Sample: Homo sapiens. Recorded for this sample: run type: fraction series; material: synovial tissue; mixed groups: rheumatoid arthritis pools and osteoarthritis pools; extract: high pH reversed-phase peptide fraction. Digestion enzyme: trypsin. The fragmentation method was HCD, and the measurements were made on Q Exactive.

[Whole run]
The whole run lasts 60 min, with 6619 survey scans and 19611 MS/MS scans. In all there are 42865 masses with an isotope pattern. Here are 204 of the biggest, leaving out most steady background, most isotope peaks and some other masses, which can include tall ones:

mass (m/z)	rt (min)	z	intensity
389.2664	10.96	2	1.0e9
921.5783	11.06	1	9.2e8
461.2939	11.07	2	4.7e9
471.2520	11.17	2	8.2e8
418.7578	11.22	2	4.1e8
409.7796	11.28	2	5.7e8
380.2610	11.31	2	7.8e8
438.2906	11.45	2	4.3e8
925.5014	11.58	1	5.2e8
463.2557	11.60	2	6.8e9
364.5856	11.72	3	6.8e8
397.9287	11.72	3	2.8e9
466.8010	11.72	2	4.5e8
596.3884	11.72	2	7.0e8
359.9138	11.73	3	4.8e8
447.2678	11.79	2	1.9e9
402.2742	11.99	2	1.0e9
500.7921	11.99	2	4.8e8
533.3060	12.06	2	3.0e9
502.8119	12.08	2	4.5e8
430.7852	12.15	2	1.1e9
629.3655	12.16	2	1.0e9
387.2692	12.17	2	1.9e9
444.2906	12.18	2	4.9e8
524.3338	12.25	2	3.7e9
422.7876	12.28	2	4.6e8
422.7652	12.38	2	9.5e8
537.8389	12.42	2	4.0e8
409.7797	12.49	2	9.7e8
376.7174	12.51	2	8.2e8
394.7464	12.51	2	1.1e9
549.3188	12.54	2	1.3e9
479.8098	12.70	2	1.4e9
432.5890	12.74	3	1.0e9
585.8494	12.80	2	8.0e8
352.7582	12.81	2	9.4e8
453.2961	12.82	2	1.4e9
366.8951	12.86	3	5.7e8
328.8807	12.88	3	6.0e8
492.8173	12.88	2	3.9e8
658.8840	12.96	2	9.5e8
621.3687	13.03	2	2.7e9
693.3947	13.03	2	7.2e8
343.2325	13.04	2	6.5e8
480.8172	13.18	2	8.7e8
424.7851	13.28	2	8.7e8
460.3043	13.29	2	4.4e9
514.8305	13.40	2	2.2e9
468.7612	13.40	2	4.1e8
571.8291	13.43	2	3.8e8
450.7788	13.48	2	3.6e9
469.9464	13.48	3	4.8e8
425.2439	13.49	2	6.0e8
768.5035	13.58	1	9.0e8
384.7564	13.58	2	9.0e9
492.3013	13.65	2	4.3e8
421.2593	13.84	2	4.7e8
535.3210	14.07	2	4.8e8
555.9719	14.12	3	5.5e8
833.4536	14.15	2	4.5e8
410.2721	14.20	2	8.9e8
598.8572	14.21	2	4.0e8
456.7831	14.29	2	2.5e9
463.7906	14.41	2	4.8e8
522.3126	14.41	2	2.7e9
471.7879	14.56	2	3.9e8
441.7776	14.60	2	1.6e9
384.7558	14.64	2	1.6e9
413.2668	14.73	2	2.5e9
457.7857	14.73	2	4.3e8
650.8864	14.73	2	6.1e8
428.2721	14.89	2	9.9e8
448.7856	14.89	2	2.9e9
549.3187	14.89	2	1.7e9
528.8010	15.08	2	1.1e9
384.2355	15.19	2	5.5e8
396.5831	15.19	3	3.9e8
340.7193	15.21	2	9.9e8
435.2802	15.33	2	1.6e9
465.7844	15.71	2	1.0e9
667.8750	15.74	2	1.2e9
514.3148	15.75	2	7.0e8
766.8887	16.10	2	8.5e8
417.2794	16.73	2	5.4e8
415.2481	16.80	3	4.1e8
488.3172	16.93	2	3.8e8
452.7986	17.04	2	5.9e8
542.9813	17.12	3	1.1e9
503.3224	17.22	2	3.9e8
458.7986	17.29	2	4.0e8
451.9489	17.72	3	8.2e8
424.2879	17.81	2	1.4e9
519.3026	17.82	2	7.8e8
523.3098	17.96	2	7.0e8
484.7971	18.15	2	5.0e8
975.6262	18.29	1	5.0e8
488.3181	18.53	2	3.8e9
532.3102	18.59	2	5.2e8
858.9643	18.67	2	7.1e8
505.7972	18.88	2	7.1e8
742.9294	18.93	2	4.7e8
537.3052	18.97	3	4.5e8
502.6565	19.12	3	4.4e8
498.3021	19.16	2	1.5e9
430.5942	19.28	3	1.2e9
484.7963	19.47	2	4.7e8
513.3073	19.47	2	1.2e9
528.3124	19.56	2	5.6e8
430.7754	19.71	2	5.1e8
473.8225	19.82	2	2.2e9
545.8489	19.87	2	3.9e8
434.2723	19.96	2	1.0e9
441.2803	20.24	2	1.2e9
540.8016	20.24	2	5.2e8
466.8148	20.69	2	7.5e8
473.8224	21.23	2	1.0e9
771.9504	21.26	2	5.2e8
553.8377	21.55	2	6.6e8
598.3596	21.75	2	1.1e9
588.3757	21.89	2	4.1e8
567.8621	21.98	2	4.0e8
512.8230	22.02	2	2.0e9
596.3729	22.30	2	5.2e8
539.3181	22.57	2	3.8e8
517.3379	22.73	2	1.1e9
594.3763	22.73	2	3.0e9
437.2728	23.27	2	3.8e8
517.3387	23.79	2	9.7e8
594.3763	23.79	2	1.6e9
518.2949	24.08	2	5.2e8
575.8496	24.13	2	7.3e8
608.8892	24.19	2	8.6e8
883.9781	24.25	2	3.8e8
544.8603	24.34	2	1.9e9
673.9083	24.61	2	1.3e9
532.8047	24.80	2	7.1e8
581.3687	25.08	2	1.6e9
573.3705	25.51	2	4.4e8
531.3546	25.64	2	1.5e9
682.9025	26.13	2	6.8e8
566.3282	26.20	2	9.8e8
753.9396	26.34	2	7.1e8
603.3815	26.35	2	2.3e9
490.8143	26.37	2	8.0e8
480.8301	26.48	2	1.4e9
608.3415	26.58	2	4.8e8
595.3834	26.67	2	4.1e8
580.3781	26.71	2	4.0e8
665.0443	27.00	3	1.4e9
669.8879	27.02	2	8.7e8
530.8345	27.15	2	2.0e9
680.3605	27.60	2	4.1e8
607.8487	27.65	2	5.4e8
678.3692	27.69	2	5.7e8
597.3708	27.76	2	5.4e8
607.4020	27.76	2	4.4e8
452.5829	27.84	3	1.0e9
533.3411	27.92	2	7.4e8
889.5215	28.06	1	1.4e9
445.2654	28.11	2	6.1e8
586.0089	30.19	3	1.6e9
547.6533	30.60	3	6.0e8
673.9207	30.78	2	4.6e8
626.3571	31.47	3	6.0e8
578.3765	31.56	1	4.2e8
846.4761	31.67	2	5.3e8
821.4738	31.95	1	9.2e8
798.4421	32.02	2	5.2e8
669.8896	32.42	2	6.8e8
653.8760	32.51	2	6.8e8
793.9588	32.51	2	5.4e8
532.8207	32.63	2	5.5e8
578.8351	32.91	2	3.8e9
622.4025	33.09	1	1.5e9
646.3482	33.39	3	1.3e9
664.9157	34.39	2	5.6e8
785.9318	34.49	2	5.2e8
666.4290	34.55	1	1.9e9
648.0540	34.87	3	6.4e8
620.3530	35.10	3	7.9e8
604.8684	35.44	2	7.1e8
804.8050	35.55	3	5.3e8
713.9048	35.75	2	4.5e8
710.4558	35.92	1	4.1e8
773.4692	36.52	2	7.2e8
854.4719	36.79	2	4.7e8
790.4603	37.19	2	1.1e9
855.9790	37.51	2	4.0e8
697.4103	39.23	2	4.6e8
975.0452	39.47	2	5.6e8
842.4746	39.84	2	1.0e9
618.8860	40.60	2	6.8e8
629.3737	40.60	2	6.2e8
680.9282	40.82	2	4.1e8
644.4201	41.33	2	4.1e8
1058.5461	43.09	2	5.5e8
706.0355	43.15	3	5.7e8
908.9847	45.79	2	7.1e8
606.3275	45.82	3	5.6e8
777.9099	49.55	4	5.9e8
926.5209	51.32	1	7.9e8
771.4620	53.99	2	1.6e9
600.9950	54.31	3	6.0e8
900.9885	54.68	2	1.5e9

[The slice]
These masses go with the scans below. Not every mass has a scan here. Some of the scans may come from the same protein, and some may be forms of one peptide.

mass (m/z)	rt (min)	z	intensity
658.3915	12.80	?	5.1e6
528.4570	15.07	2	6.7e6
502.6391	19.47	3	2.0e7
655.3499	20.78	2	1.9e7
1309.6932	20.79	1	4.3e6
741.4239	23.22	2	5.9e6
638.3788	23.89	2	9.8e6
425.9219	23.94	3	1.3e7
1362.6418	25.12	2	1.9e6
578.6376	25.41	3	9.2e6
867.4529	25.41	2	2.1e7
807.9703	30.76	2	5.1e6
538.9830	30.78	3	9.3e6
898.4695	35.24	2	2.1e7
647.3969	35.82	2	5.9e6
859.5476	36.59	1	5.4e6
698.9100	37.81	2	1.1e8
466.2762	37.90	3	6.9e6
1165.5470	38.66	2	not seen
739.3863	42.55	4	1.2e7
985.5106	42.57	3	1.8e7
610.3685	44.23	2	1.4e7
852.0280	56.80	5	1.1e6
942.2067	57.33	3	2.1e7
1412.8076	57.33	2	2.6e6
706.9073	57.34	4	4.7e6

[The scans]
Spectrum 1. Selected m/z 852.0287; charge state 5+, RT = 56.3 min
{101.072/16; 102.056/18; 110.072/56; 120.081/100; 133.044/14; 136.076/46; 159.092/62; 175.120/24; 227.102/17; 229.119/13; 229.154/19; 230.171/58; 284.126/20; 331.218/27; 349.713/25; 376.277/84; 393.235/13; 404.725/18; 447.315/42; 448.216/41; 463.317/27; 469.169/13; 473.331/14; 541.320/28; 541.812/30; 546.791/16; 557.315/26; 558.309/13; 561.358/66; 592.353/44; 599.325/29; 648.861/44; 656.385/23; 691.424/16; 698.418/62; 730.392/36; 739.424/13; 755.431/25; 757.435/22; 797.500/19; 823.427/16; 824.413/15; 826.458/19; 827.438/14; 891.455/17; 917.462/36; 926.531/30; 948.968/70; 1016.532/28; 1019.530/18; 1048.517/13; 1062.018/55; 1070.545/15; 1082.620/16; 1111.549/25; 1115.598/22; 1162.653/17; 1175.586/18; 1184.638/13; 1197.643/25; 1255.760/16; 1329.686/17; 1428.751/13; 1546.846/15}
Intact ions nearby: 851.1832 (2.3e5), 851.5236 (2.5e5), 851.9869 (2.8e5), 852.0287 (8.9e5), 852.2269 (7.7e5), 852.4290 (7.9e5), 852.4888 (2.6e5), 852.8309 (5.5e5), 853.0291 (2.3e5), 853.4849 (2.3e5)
Peptide call: [TMT6plex]-TPEVTC[Carbamidomethyl]VVVDVSHEDPEVQFNWYVDGVEVHNAK[TMT6plex]
Match probability: 99%
Other candidates: -
Protein: Immunoglobulin heavy constant gamma 2 (IGHG2, P01859)
Peak annotations:
ion	m/z
y1	376.277
y2	447.315
y3	561.358
y4	698.418
y4 2+	349.713
y6	926.531
y8	1082.620
y8 2+	541.812
y9	1197.643
y9 2+	599.325
y10 2+	648.861
y11 2+	730.392
y12 2+	823.427
b1	331.218
b3	557.315
b4	656.385
b5	757.435
b6	917.462
b7	1016.532
b8	1115.598
b10	1329.686
b11	1428.751
b14 2+	891.455
b15 2+	948.968
b17 2+	1062.018
b18 2+	1111.549
b19 2+	1175.586
b5-H2O	739.424
int. PE	227.102
int. EV	229.119
int. SHED	469.169
Q immonium	101.072
E immonium	102.056
H immonium	110.072
F immonium	120.081
C(cam) immonium	133.044
Y immonium	136.076
W immonium	159.092
cleaved tag	230.171

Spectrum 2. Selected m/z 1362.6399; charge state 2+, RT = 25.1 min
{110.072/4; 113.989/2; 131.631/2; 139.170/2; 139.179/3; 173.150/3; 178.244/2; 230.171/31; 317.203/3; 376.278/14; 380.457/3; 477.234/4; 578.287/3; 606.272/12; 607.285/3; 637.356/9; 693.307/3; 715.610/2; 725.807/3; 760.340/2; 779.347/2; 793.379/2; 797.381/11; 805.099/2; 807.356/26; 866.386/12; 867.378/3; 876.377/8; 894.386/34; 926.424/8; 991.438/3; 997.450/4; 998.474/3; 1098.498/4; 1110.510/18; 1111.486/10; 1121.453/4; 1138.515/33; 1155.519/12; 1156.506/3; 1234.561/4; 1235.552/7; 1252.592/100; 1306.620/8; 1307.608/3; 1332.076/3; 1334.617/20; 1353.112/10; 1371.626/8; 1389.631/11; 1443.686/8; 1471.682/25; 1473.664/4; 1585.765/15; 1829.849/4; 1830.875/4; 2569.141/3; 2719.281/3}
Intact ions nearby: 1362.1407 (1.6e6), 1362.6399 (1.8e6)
Peptide call: [TMT6plex]-SC[Carbamidomethyl]ESNSPFPVHPGTAEC[Carbamidomethyl]C[Carbamidomethyl]TK[TMT6plex] at M+1
Match probability: 99%
Other candidates: -
Protein: Vitamin D-binding protein (GC, P02774)
Peak annotations:
ion	m/z
y1	376.278
y3	637.356
y4	797.381
y5	926.424
y6	997.450
y7	1098.498
y8	1155.519
y9	1252.592
y10	1389.631
y12	1585.765
y12 2+	793.379
b1	317.203
b2	477.234
b3	606.272
b4	693.307
b5	807.356
b6	894.386
b7	991.438
b8	1138.515
b9	1235.552
b10	1334.617
b11	1471.682
y9-H2O	1234.561
y10-H2O	1371.626
b6-H2O	876.377
a3	578.287
a6	866.386
a8	1110.510
a10	1306.620
a11	1443.686
prec-H2O 2+	1353.112
H immonium	110.072
cleaved tag	230.171

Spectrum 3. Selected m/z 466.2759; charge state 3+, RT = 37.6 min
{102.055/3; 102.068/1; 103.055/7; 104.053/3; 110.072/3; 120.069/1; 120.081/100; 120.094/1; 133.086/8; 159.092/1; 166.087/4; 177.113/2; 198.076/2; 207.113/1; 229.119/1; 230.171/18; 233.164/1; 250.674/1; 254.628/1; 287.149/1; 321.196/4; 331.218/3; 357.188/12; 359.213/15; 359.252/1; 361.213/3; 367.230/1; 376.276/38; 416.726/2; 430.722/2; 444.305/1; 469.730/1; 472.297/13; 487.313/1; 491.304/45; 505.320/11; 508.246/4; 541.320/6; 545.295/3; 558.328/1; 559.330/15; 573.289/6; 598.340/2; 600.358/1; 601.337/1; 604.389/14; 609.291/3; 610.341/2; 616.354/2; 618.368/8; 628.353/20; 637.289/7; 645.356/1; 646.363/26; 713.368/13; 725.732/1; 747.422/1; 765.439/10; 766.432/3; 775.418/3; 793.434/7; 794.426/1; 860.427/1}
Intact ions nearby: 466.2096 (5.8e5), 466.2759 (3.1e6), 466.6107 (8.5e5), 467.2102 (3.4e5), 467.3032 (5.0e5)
Peptide call: [TMT6plex]-ELSSFIDK[TMT6plex]
Match probability: 99%
Other candidates: -
Protein: Vitamin D-binding protein (GC, P02774)
Peak annotations:
ion	m/z
y1	376.276
y2	491.304
y3	604.389
b1	359.213
b2	472.297
b3	559.330
b4	646.363
b5	793.434
y1-NH3	359.252
y4-H2O 2+	367.230
b3-H2O	541.320
b4-H2O	628.353
b5-H2O	775.418
a1	331.218
a2	444.305
a4	618.368
a5	765.439
int. ID	229.119
E immonium	102.055
F immonium	120.081
cleaved tag	230.171

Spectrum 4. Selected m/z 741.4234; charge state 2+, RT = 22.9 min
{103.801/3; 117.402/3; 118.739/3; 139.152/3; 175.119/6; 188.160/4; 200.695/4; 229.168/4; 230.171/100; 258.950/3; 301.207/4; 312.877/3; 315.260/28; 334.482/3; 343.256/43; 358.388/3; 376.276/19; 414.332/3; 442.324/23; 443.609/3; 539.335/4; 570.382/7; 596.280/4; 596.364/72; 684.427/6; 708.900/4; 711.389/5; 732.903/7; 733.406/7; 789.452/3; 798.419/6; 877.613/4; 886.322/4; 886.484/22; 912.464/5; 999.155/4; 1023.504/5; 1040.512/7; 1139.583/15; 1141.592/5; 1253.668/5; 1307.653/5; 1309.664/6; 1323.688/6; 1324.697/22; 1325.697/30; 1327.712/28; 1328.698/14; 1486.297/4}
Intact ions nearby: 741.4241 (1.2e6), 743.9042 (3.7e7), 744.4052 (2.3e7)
Peptide call: [TMT6plex]-IVQNSN[Deamidated]GYK[TMT6plex]
Match probability: 99%
Other candidates: -
Protein: UDP-glucose 6-dehydrogenase (UGDH, O60701)
Peak annotations:
ion	m/z
y1	376.276
y2	539.335
y3	596.364
y4	711.389
y5	798.419
y6	912.464
y7	1040.512
y8	1139.583
b1	343.256
b2	442.324
b3	570.382
b4	684.427
b6	886.484
y7-NH3	1023.504
a1	315.260
a2	414.332
prec-NH3 2+	732.903
cleaved tag	230.171
prec-NH3 2+ 13C	733.406

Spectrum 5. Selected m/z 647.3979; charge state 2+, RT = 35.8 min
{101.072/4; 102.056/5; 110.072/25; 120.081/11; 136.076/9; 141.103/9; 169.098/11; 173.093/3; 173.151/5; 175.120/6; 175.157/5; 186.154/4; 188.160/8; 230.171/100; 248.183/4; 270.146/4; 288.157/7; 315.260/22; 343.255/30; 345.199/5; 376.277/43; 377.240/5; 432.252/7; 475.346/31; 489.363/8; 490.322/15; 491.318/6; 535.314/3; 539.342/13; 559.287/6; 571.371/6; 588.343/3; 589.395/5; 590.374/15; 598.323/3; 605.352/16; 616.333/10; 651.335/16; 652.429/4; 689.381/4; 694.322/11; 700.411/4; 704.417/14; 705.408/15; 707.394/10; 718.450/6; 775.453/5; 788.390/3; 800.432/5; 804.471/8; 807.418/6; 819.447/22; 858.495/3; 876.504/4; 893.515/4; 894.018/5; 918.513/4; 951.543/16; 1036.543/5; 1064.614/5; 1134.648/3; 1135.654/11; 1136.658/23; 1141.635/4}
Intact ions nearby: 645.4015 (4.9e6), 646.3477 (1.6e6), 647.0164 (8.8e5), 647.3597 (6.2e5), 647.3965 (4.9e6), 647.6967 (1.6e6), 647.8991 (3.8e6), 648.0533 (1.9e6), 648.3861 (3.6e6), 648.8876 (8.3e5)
Peptide call: [TMT6plex]-IFVDDVK[TMT6plex]
Match probability: 99%
Other candidates: -
Protein: Secernin-1 (SCRN1, Q12765)
Peak annotations:
ion	m/z
y1	376.277
y2	475.346
y3	590.374
y4	705.408
y5	804.471
y6	951.543
b1	343.255
b2	490.322
b3	589.395
b4	704.417
b5	819.447
b6	918.513
a1	315.260
F immonium	120.081
cleaved tag	230.171

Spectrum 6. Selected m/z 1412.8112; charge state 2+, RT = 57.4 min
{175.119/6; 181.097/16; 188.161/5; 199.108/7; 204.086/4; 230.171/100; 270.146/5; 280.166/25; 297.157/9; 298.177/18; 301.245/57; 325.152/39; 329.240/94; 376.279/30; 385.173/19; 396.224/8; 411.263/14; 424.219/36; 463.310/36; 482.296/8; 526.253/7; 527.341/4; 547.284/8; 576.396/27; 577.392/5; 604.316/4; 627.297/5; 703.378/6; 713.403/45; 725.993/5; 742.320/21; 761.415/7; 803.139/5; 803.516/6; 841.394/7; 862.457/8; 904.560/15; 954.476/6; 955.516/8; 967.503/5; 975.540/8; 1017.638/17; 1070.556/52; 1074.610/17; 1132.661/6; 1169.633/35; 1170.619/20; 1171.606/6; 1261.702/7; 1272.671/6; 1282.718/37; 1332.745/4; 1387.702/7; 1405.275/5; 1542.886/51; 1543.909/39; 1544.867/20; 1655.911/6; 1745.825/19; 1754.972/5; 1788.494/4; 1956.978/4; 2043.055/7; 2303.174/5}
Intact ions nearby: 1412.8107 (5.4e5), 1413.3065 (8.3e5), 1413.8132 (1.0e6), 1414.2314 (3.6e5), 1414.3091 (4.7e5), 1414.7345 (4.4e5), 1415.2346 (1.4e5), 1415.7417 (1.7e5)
Peptide call: [TMT6plex]-VPTADLEDVLPLAEDITNILSK[TMT6plex]
Match probability: 99%
Other candidates: -
Protein: Vitamin D-binding protein (GC, P02774)
Peak annotations:
ion	m/z
y1	376.279
y2	463.310
y3	576.396
y5	803.516
y6	904.560
y7	1017.638
y8	1132.661
y9	1261.702
y10	1332.745
y12	1542.886
b1	329.240
b3	527.341
b5	713.403
b7	955.516
b8	1070.556
b9	1169.633
b10	1282.718
a1	301.245
int. PT-H2O	181.097
int. PT	199.108
int. PTA	270.146
int. PTAD	385.173
int. PLAED	526.253
int. PTADLE	627.297
cleaved tag	230.171

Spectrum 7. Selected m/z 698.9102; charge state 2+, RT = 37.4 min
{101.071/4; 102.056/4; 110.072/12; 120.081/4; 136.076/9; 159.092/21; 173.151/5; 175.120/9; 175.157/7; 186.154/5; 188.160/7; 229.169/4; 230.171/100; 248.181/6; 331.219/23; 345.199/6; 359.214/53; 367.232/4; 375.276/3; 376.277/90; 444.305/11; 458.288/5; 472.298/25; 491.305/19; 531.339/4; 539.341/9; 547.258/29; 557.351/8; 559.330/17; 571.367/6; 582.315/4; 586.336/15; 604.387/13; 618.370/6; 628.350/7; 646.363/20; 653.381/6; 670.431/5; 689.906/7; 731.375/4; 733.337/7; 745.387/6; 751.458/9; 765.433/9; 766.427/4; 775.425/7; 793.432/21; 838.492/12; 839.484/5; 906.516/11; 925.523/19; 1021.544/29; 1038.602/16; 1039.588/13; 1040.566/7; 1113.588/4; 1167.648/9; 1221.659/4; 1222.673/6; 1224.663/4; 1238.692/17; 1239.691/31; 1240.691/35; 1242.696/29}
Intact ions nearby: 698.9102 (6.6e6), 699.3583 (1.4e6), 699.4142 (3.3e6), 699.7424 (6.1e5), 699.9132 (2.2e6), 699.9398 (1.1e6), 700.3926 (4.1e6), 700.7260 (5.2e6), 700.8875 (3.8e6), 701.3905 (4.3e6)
Same neutral mass as scan 3, in a different charge state and at about the same time. Shared peaks include scan 3's b1, b2, b3, b4, b5, y1, y2 and y3.
Peptide call: [TMT6plex]-ELSSFIDK[TMT6plex]
Match probability: 99%
Other candidates: -
Protein: Vitamin D-binding protein (GC, P02774)
Peak annotations:
ion	m/z
y1	376.277
y2	491.305
y3	604.387
y4	751.458
y5	838.492
y6	925.523
y7	1038.602
b1	359.214
b2	472.298
b3	559.330
b4	646.363
b5	793.432
b6	906.516
b7	1021.544
b4-H2O	628.350
b5-H2O	775.425
a1	331.219
a2	444.305
a3	531.339
a4	618.370
a5	765.433
prec-H2O 2+	689.906
E immonium	102.056
F immonium	120.081
cleaved tag	230.171

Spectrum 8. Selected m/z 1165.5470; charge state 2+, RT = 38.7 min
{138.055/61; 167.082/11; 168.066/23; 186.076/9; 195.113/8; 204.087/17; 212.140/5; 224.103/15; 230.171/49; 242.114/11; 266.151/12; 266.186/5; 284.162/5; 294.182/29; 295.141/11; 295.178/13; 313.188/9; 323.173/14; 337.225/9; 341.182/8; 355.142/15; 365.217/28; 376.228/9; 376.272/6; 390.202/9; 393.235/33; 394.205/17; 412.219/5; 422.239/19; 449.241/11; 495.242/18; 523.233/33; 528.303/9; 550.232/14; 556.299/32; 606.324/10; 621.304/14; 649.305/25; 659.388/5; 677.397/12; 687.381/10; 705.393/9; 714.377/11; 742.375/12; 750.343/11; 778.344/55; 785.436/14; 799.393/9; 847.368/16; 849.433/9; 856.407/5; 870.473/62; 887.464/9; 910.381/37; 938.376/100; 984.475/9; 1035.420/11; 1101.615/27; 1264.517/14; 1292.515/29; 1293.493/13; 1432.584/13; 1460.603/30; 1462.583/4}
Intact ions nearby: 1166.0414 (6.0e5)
Peptide call: [TMT6plex]-C[Carbamidomethyl]C[Carbamidomethyl]VEC[Carbamidomethyl]PPC[Carbamidomethyl]PAPPVAGPSVF
Match probability: 90%
Other candidates: -
Protein: Immunoglobulin heavy constant gamma 2 (IGHG2, P01859)
Peak annotations:
ion	m/z
y4	449.241
y9	870.473
b1	390.202
b2	550.232
b3	649.305
b4	778.344
b5	938.376
b6	1035.420
b8	1292.515
b10	1460.603
a3	621.304
a5	910.381
a8	1264.517
int. GPS-H2O	224.103
int. GPS	242.114
int. PAP	266.151
int. PSV	284.162
int. PPV	294.182
int. GPSV	341.182
int. C[Carbamidomethyl]PP	355.142
int. APPV	365.217
int. PPVAG	422.239
int. PPC[Carbamidomethyl]PA	523.233
cleaved tag	230.171

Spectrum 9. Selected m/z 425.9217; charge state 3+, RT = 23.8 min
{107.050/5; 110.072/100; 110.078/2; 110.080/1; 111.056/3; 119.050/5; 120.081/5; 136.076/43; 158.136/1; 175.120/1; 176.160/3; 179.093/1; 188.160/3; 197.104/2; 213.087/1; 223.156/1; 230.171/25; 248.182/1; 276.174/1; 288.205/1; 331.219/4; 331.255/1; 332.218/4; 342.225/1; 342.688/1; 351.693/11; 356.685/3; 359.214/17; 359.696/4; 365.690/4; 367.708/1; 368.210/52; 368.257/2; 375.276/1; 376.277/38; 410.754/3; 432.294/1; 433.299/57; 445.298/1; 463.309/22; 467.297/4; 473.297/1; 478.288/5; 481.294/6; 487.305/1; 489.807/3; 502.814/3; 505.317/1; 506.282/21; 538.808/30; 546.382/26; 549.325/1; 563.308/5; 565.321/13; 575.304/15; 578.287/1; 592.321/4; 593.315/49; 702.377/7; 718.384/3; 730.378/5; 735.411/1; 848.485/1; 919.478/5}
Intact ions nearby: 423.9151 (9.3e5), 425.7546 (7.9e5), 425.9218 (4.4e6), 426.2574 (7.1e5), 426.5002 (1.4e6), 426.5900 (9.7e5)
Peptide call: [TMT6plex]-EFSHLGK[TMT6plex]
Match probability: 99%
Other candidates: -
Protein: Vitamin D-binding protein (GC, P02774)
Peak annotations:
ion	m/z
y1	376.277
y2	433.299
y3	546.382
y4 2+	342.225
b1	359.214
b2	506.282
b3	593.315
b4	730.378
b4 2+	365.690
b3-H2O	575.304
b4-H2O 2+	356.685
a1	331.219
a2	478.288
a3	565.321
a4	702.377
H immonium	110.072
F immonium	120.081
cleaved tag	230.171

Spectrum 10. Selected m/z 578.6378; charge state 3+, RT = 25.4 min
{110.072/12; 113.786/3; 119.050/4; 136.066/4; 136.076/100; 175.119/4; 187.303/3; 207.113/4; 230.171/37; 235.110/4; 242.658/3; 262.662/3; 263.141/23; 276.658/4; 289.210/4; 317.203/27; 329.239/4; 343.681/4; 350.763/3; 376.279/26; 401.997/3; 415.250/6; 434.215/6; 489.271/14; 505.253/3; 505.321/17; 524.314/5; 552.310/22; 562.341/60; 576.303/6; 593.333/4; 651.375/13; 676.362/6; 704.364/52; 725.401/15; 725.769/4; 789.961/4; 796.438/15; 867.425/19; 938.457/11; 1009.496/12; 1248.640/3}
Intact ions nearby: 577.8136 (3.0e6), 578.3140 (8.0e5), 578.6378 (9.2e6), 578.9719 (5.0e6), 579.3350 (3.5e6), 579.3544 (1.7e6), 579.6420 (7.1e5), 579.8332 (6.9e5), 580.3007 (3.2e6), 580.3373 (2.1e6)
Peptide call: [TMT6plex]-VC[Carbamidomethyl]SQYAAYGEK[TMT6plex]
Match probability: 99%
Other candidates: -
Protein: Vitamin D-binding protein (GC, P02774)
Peak annotations:
ion	m/z
y1	376.279
y2	505.321
y3	562.341
y4	725.401
y5	796.438
b1	329.239
b2	489.271
b3	576.303
b4	704.364
b5	867.425
b6	938.457
b7	1009.496
a4	676.362
int. YA-CO	207.113
int. YA	235.110
Y immonium	136.076
cleaved tag	230.171

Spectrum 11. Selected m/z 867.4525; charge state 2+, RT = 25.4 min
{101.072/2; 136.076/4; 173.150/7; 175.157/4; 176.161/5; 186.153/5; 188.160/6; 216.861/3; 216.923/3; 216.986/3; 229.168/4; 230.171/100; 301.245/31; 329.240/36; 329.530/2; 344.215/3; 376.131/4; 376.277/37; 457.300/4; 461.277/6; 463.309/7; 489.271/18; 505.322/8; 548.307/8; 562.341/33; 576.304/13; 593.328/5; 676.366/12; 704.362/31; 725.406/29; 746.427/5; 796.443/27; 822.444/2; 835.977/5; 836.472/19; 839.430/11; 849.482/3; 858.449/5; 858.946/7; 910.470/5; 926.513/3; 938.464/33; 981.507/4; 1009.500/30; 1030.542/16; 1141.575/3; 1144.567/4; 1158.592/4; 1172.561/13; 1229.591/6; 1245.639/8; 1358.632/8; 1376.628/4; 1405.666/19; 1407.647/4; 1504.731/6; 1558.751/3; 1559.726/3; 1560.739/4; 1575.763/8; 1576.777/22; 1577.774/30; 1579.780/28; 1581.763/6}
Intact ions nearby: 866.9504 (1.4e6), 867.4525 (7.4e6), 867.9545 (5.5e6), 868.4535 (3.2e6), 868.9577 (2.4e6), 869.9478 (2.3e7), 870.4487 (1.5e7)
Same neutral mass as scan 10, at another charge and at about the same time. Shared peaks include scan 10's b4, b6, b7, y1, y2, y3, y4 and y5.
Peptide call: [TMT6plex]-VC[Carbamidomethyl]SQYAAYGEK[TMT6plex]
Match probability: 99%
Other candidates: -
Protein: Vitamin D-binding protein (GC, P02774)
Peak annotations:
ion	m/z
y1	376.277
y2	505.322
y3	562.341
y4	725.406
y5	796.443
y7	1030.542
y9	1245.639
y10	1405.666
b1	329.240
b2	489.271
b3	576.304
b4	704.362
b6	938.464
b7	1009.500
b8	1172.561
b9	1229.591
b10	1358.632
y8-NH3	1141.575
a1	301.245
a2	461.277
a3	548.307
a4	676.366
a6	910.470
a7	981.507
a8	1144.567
prec-H2O 2+	858.449
prec-NH3 2+	858.946
int. C[Carbamidomethyl]SQ	376.131
Q immonium	101.072
Y immonium	136.076
cleaved tag	230.171

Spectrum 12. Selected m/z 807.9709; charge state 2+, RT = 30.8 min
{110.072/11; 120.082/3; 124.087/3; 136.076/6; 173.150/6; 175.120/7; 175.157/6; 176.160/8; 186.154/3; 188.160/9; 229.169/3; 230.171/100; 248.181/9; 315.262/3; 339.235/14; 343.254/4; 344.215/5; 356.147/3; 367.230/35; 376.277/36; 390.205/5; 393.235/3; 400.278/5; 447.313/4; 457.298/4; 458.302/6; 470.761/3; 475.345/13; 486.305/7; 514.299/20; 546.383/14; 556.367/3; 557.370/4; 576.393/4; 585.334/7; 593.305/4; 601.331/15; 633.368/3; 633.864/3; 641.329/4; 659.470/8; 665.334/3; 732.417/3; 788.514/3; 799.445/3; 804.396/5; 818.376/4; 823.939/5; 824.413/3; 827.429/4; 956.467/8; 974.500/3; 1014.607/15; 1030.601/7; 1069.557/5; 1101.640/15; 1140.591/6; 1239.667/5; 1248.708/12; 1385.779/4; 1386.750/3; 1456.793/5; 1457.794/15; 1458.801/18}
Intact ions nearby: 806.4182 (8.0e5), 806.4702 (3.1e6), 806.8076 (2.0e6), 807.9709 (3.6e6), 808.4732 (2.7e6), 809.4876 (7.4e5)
Peptide call: [TMT6plex]-HFSPEEIAVK[TMT6plex]
Match probability: 99%
Other candidates: -
Protein: Heat shock protein beta-6 (HSPB6, O14558)
Peak annotations:
ion	m/z
y1	376.277
y2	475.345
y3	546.383
y4	659.470
y5	788.514
y7	1014.607
y8	1101.640
y9	1248.708
b1	367.230
b2	514.299
b3	601.331
b5	827.429
b6	956.467
b7	1069.557
b8	1140.591
b9	1239.667
a1	339.235
a2	486.305
int. PEE	356.147
H immonium	110.072
F immonium	120.082
cleaved tag	230.171

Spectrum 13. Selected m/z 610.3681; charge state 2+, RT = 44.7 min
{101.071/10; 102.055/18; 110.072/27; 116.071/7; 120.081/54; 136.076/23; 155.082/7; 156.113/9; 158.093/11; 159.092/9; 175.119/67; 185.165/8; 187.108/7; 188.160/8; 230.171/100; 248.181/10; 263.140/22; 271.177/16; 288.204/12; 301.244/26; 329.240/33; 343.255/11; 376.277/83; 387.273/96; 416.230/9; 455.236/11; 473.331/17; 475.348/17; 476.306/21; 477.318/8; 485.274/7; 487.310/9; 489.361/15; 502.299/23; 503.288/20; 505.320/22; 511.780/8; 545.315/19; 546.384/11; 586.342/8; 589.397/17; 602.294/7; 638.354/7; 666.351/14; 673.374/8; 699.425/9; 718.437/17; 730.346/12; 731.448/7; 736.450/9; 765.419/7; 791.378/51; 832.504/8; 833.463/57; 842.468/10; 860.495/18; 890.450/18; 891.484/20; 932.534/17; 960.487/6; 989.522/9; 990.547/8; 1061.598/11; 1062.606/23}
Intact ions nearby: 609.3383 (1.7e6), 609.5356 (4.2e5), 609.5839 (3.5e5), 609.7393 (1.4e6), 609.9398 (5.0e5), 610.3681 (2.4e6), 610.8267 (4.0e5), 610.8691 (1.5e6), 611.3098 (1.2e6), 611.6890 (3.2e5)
Peptide call: [TMT6plex]-VFLEN[Deamidated]VIR
Match probability: 99%
Other candidates: -
Protein: Histone H4 (H4C1, P62805)
Peak annotations:
ion	m/z
y1	175.119
y2	288.204
y3	387.273
y4	502.299
b1	329.240
b2	476.306
b3	589.397
b4	718.437
b5	833.463
b6	932.534
y1-NH3	158.093
y2-NH3	271.177
y4-NH3	485.274
a1	301.244
E immonium	102.055
F immonium	120.081
cleaved tag	230.171

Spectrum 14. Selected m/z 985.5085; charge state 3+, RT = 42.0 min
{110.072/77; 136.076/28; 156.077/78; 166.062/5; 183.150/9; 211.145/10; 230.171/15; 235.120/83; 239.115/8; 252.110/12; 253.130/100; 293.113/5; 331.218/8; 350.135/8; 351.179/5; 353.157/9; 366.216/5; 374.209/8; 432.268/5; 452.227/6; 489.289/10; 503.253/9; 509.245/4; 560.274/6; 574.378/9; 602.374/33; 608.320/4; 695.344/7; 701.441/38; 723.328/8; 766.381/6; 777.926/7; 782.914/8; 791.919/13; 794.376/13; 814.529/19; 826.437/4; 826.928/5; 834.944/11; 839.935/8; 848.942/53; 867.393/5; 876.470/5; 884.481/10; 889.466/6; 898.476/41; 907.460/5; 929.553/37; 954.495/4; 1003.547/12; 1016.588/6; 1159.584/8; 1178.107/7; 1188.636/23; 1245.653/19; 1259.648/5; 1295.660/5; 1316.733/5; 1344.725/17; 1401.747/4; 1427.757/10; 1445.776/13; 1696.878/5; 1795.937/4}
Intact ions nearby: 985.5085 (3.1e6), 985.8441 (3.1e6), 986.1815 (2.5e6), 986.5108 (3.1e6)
Peptide call: [TMT6plex]-TTGIVLDSGDGVTHNVPIYEGYALPH
Match probability: 99%
Other candidates: -
Protein: Actin, alpha skeletal muscle (ACTA1, P68133) (or a close relative)
Peak annotations:
ion	m/z
y1	156.077
y2	253.130
y3	366.216
y10	1159.584
b1	331.218
b2	432.268
b3	489.289
b4	602.374
b5	701.441
b6	814.529
b7	929.553
b8	1016.588
b10	1188.636
b11	1245.653
b12	1344.725
b13	1445.776
b14 2+	791.919
b15	1696.878
b15 2+	848.942
b16	1795.937
b16 2+	898.476
b18 2+	1003.547
b21 2+	1178.107
b22 2+	1259.648
y2-H2O	235.120
b13-H2O	1427.757
b14-H2O 2+	782.914
b15-H2O 2+	839.935
b16-H2O 2+	889.466
a4	574.378
a12	1316.733
int. PI-CO	183.150
int. PI	211.145
int. TH	239.115
int. HN	252.110
int. YE	293.113
int. YEG	350.135
int. HNV	351.179
int. THN	353.157
int. PIY	374.209
int. VTHN	452.227
int. PIYE	503.253
int. PIYEG	560.274
H immonium	110.072
Y immonium	136.076
cleaved tag	230.171

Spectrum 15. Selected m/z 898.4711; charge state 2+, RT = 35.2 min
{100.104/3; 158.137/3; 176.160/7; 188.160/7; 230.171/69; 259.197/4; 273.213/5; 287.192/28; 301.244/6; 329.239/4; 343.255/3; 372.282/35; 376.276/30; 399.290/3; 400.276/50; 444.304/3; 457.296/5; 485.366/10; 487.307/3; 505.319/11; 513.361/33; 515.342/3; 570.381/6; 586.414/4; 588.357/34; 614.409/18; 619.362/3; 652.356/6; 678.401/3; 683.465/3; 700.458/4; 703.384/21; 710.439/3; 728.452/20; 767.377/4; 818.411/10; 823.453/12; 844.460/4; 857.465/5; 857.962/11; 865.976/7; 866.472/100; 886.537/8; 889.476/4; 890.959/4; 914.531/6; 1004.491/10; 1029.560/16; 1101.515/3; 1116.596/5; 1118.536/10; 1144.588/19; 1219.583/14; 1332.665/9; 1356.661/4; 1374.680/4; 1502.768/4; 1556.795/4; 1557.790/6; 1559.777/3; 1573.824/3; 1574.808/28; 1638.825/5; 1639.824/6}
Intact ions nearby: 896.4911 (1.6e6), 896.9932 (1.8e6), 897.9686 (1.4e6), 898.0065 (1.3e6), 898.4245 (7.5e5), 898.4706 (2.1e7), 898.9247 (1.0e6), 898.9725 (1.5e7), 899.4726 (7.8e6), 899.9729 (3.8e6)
Peptide call: [TMT6plex]-GIITNWDDM[Oxidation]EK[TMT6plex]
Match probability: 99%
Other candidates: -
Protein: Actin, alpha skeletal muscle (ACTA1, P68133) (or a close relative)
Peak annotations:
ion	m/z
y1	376.276
y2	505.319
y3	652.356
y4	767.377
b1	287.192
b2	400.276
b3	513.361
b4	614.409
b5	728.452
b6	914.531
b7	1029.560
b8	1144.588
y2-H2O	487.307
y3-CH4SO	588.357
y4-CH4SO	703.384
y5-CH4SO	818.411
y6-CH4SO	1004.491
y7-CH4SO	1118.536
y8-CH4SO	1219.583
y9-CH4SO	1332.665
b5-H2O	710.439
b10-CH4SO	1356.661
a1	259.197
a2	372.282
a3	485.366
a4	586.414
a5	700.458
a6	886.537
a8	1116.596
prec-CH4SO 2+	866.472
cleaved tag	230.171

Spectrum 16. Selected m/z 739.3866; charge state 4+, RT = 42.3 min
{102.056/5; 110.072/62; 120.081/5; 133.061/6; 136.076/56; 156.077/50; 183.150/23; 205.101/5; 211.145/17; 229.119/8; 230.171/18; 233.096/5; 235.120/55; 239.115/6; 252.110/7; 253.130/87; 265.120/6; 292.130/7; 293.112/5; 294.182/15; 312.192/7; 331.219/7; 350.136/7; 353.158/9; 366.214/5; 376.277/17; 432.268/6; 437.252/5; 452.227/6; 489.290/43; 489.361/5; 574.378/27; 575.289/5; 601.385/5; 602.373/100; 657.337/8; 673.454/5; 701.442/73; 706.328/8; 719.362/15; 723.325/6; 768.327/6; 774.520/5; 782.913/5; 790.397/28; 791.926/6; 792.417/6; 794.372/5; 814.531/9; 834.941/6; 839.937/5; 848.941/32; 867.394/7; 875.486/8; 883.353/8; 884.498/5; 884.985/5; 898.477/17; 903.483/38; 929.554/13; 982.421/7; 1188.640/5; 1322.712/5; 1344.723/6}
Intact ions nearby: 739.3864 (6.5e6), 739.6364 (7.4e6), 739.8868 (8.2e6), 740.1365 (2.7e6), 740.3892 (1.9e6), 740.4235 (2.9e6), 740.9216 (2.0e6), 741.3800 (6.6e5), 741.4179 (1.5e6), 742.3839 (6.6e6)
The same neutral mass as scan 14, at another charge and at about the same time. Recurring here: that scan's b10, b12, b14 2+, b15 2+, b16 2+, y1, y2 and y3.
Peptide call: [TMT6plex]-TTGIVLDSGDGVTHNVPIYEGYALPH
Match probability: 99%
Other candidates: -
Protein: Actin, alpha skeletal muscle (ACTA1, P68133) (or a close relative)
Peak annotations:
ion	m/z
y1	156.077
y2	253.130
y3	366.214
y4	437.252
y6	657.337
b1	331.219
b2	432.268
b3	489.290
b4	602.373
b5	701.442
b6	814.531
b7	929.554
b10	1188.640
b12	1344.723
b14 2+	791.926
b15 2+	848.941
b16 2+	898.477
y2-H2O	235.120
b14-H2O 2+	782.913
b15-H2O 2+	839.937
a4	574.378
int. PI-CO	183.150
int. PI	211.145
int. LD	229.119
int. TH	239.115
int. HN	252.110
int. YE-CO	265.120
int. GYA	292.130
int. YE	293.112
int. YEG	350.136
int. THN	353.158
int. VTHN	452.227
E immonium	102.056
H immonium	110.072
Y immonium	136.076
cleaved tag	230.171

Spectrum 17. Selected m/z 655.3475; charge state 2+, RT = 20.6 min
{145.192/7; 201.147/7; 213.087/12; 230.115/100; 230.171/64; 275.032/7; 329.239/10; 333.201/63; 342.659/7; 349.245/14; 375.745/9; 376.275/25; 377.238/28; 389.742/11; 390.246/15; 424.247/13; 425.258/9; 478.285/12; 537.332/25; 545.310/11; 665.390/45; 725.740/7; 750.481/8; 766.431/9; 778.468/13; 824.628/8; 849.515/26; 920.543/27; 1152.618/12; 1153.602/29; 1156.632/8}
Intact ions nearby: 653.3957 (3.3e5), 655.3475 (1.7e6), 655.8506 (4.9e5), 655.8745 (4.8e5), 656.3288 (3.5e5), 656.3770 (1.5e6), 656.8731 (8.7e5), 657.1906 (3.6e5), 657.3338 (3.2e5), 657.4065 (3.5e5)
Peptide call: [TMT6plex]-GHLQIAAC[Carbamidomethyl]PN
Match probability: 99%
Other candidates: -
Protein: Superoxide dismutase [Mn], mitochondrial (SOD2, P04179)
Peak annotations:
ion	m/z
y2	230.115
b2	424.247
b3	537.332
b4	665.390
b5	778.468
b5 2+	389.742
b6	849.515
b6 2+	425.258
b7	920.543
y2-NH3	213.087
a5	750.481
cleaved tag	230.171

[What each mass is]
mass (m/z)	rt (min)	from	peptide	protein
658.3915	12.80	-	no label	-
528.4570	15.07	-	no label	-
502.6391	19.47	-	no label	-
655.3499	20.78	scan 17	[TMT6plex]-GHLQIAAC[Carbamidomethyl]PN	SOD2
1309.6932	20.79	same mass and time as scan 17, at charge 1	[TMT6plex]-GHLQIAAC[Carbamidomethyl]PN	SOD2
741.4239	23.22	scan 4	[TMT6plex]-IVQNSN[Deamidated]GYK[TMT6plex]	UGDH
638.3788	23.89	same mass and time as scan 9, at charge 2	[TMT6plex]-EFSHLGK[TMT6plex]	GC
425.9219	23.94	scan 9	[TMT6plex]-EFSHLGK[TMT6plex]	GC
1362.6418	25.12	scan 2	[TMT6plex]-SC[Carbamidomethyl]ESNSPFPVHPGTAEC[Carbamidomethyl]C[Carbamidomethyl]TK[TMT6plex] at M+1	GC
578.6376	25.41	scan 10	[TMT6plex]-VC[Carbamidomethyl]SQYAAYGEK[TMT6plex]	GC
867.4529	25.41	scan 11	[TMT6plex]-VC[Carbamidomethyl]SQYAAYGEK[TMT6plex]	GC
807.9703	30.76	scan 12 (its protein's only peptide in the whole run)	[TMT6plex]-HFSPEEIAVK[TMT6plex]	HSPB6 (rests on one peptide)
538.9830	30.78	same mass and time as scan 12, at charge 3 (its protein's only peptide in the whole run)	[TMT6plex]-HFSPEEIAVK[TMT6plex]	HSPB6 (rests on one peptide)
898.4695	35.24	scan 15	[TMT6plex]-GIITNWDDM[Oxidation]EK[TMT6plex]	ACTA1 (or a close relative)
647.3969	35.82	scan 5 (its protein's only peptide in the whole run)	[TMT6plex]-IFVDDVK[TMT6plex]	SCRN1 (rests on one peptide)
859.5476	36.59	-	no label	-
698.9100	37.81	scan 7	[TMT6plex]-ELSSFIDK[TMT6plex]	GC
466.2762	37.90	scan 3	[TMT6plex]-ELSSFIDK[TMT6plex]	GC
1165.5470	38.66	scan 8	[TMT6plex]-C[Carbamidomethyl]C[Carbamidomethyl]VEC[Carbamidomethyl]PPC[Carbamidomethyl]PAPPVAGPSVF	IGHG2
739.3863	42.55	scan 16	[TMT6plex]-TTGIVLDSGDGVTHNVPIYEGYALPH	ACTA1 (or a close relative)
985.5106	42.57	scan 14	[TMT6plex]-TTGIVLDSGDGVTHNVPIYEGYALPH	ACTA1 (or a close relative)
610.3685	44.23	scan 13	[TMT6plex]-VFLEN[Deamidated]VIR	H4C1
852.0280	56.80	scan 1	[TMT6plex]-TPEVTC[Carbamidomethyl]VVVDVSHEDPEVQFNWYVDGVEVHNAK[TMT6plex]	IGHG2
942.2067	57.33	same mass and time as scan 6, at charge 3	[TMT6plex]-VPTADLEDVLPLAEDITNILSK[TMT6plex]	GC
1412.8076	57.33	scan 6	[TMT6plex]-VPTADLEDVLPLAEDITNILSK[TMT6plex]	GC
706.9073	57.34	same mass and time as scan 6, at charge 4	[TMT6plex]-VPTADLEDVLPLAEDITNILSK[TMT6plex]	GC

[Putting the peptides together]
- Scans 1 and 8: 2 peptides of Immunoglobulin heavy constant gamma 2 (IGHG2, P01859). These scans cover residues 102-120 and 135-167 of its 395 residues.
- Scans 2, 3, 6, 7, 9, 10 and 11: 5 peptides of Vitamin D-binding protein (GC, P02774). These scans cover residues 31-37, 95-114, 219-229, 243-264 and 395-402 of its 474 residues.
- Scans 14, 15 and 16: 2 peptides of Actin, alpha skeletal muscle (ACTA1, P68133). These scans cover residues 76-86 and 150-175 of its 377 residues. Each could also come from a close relative.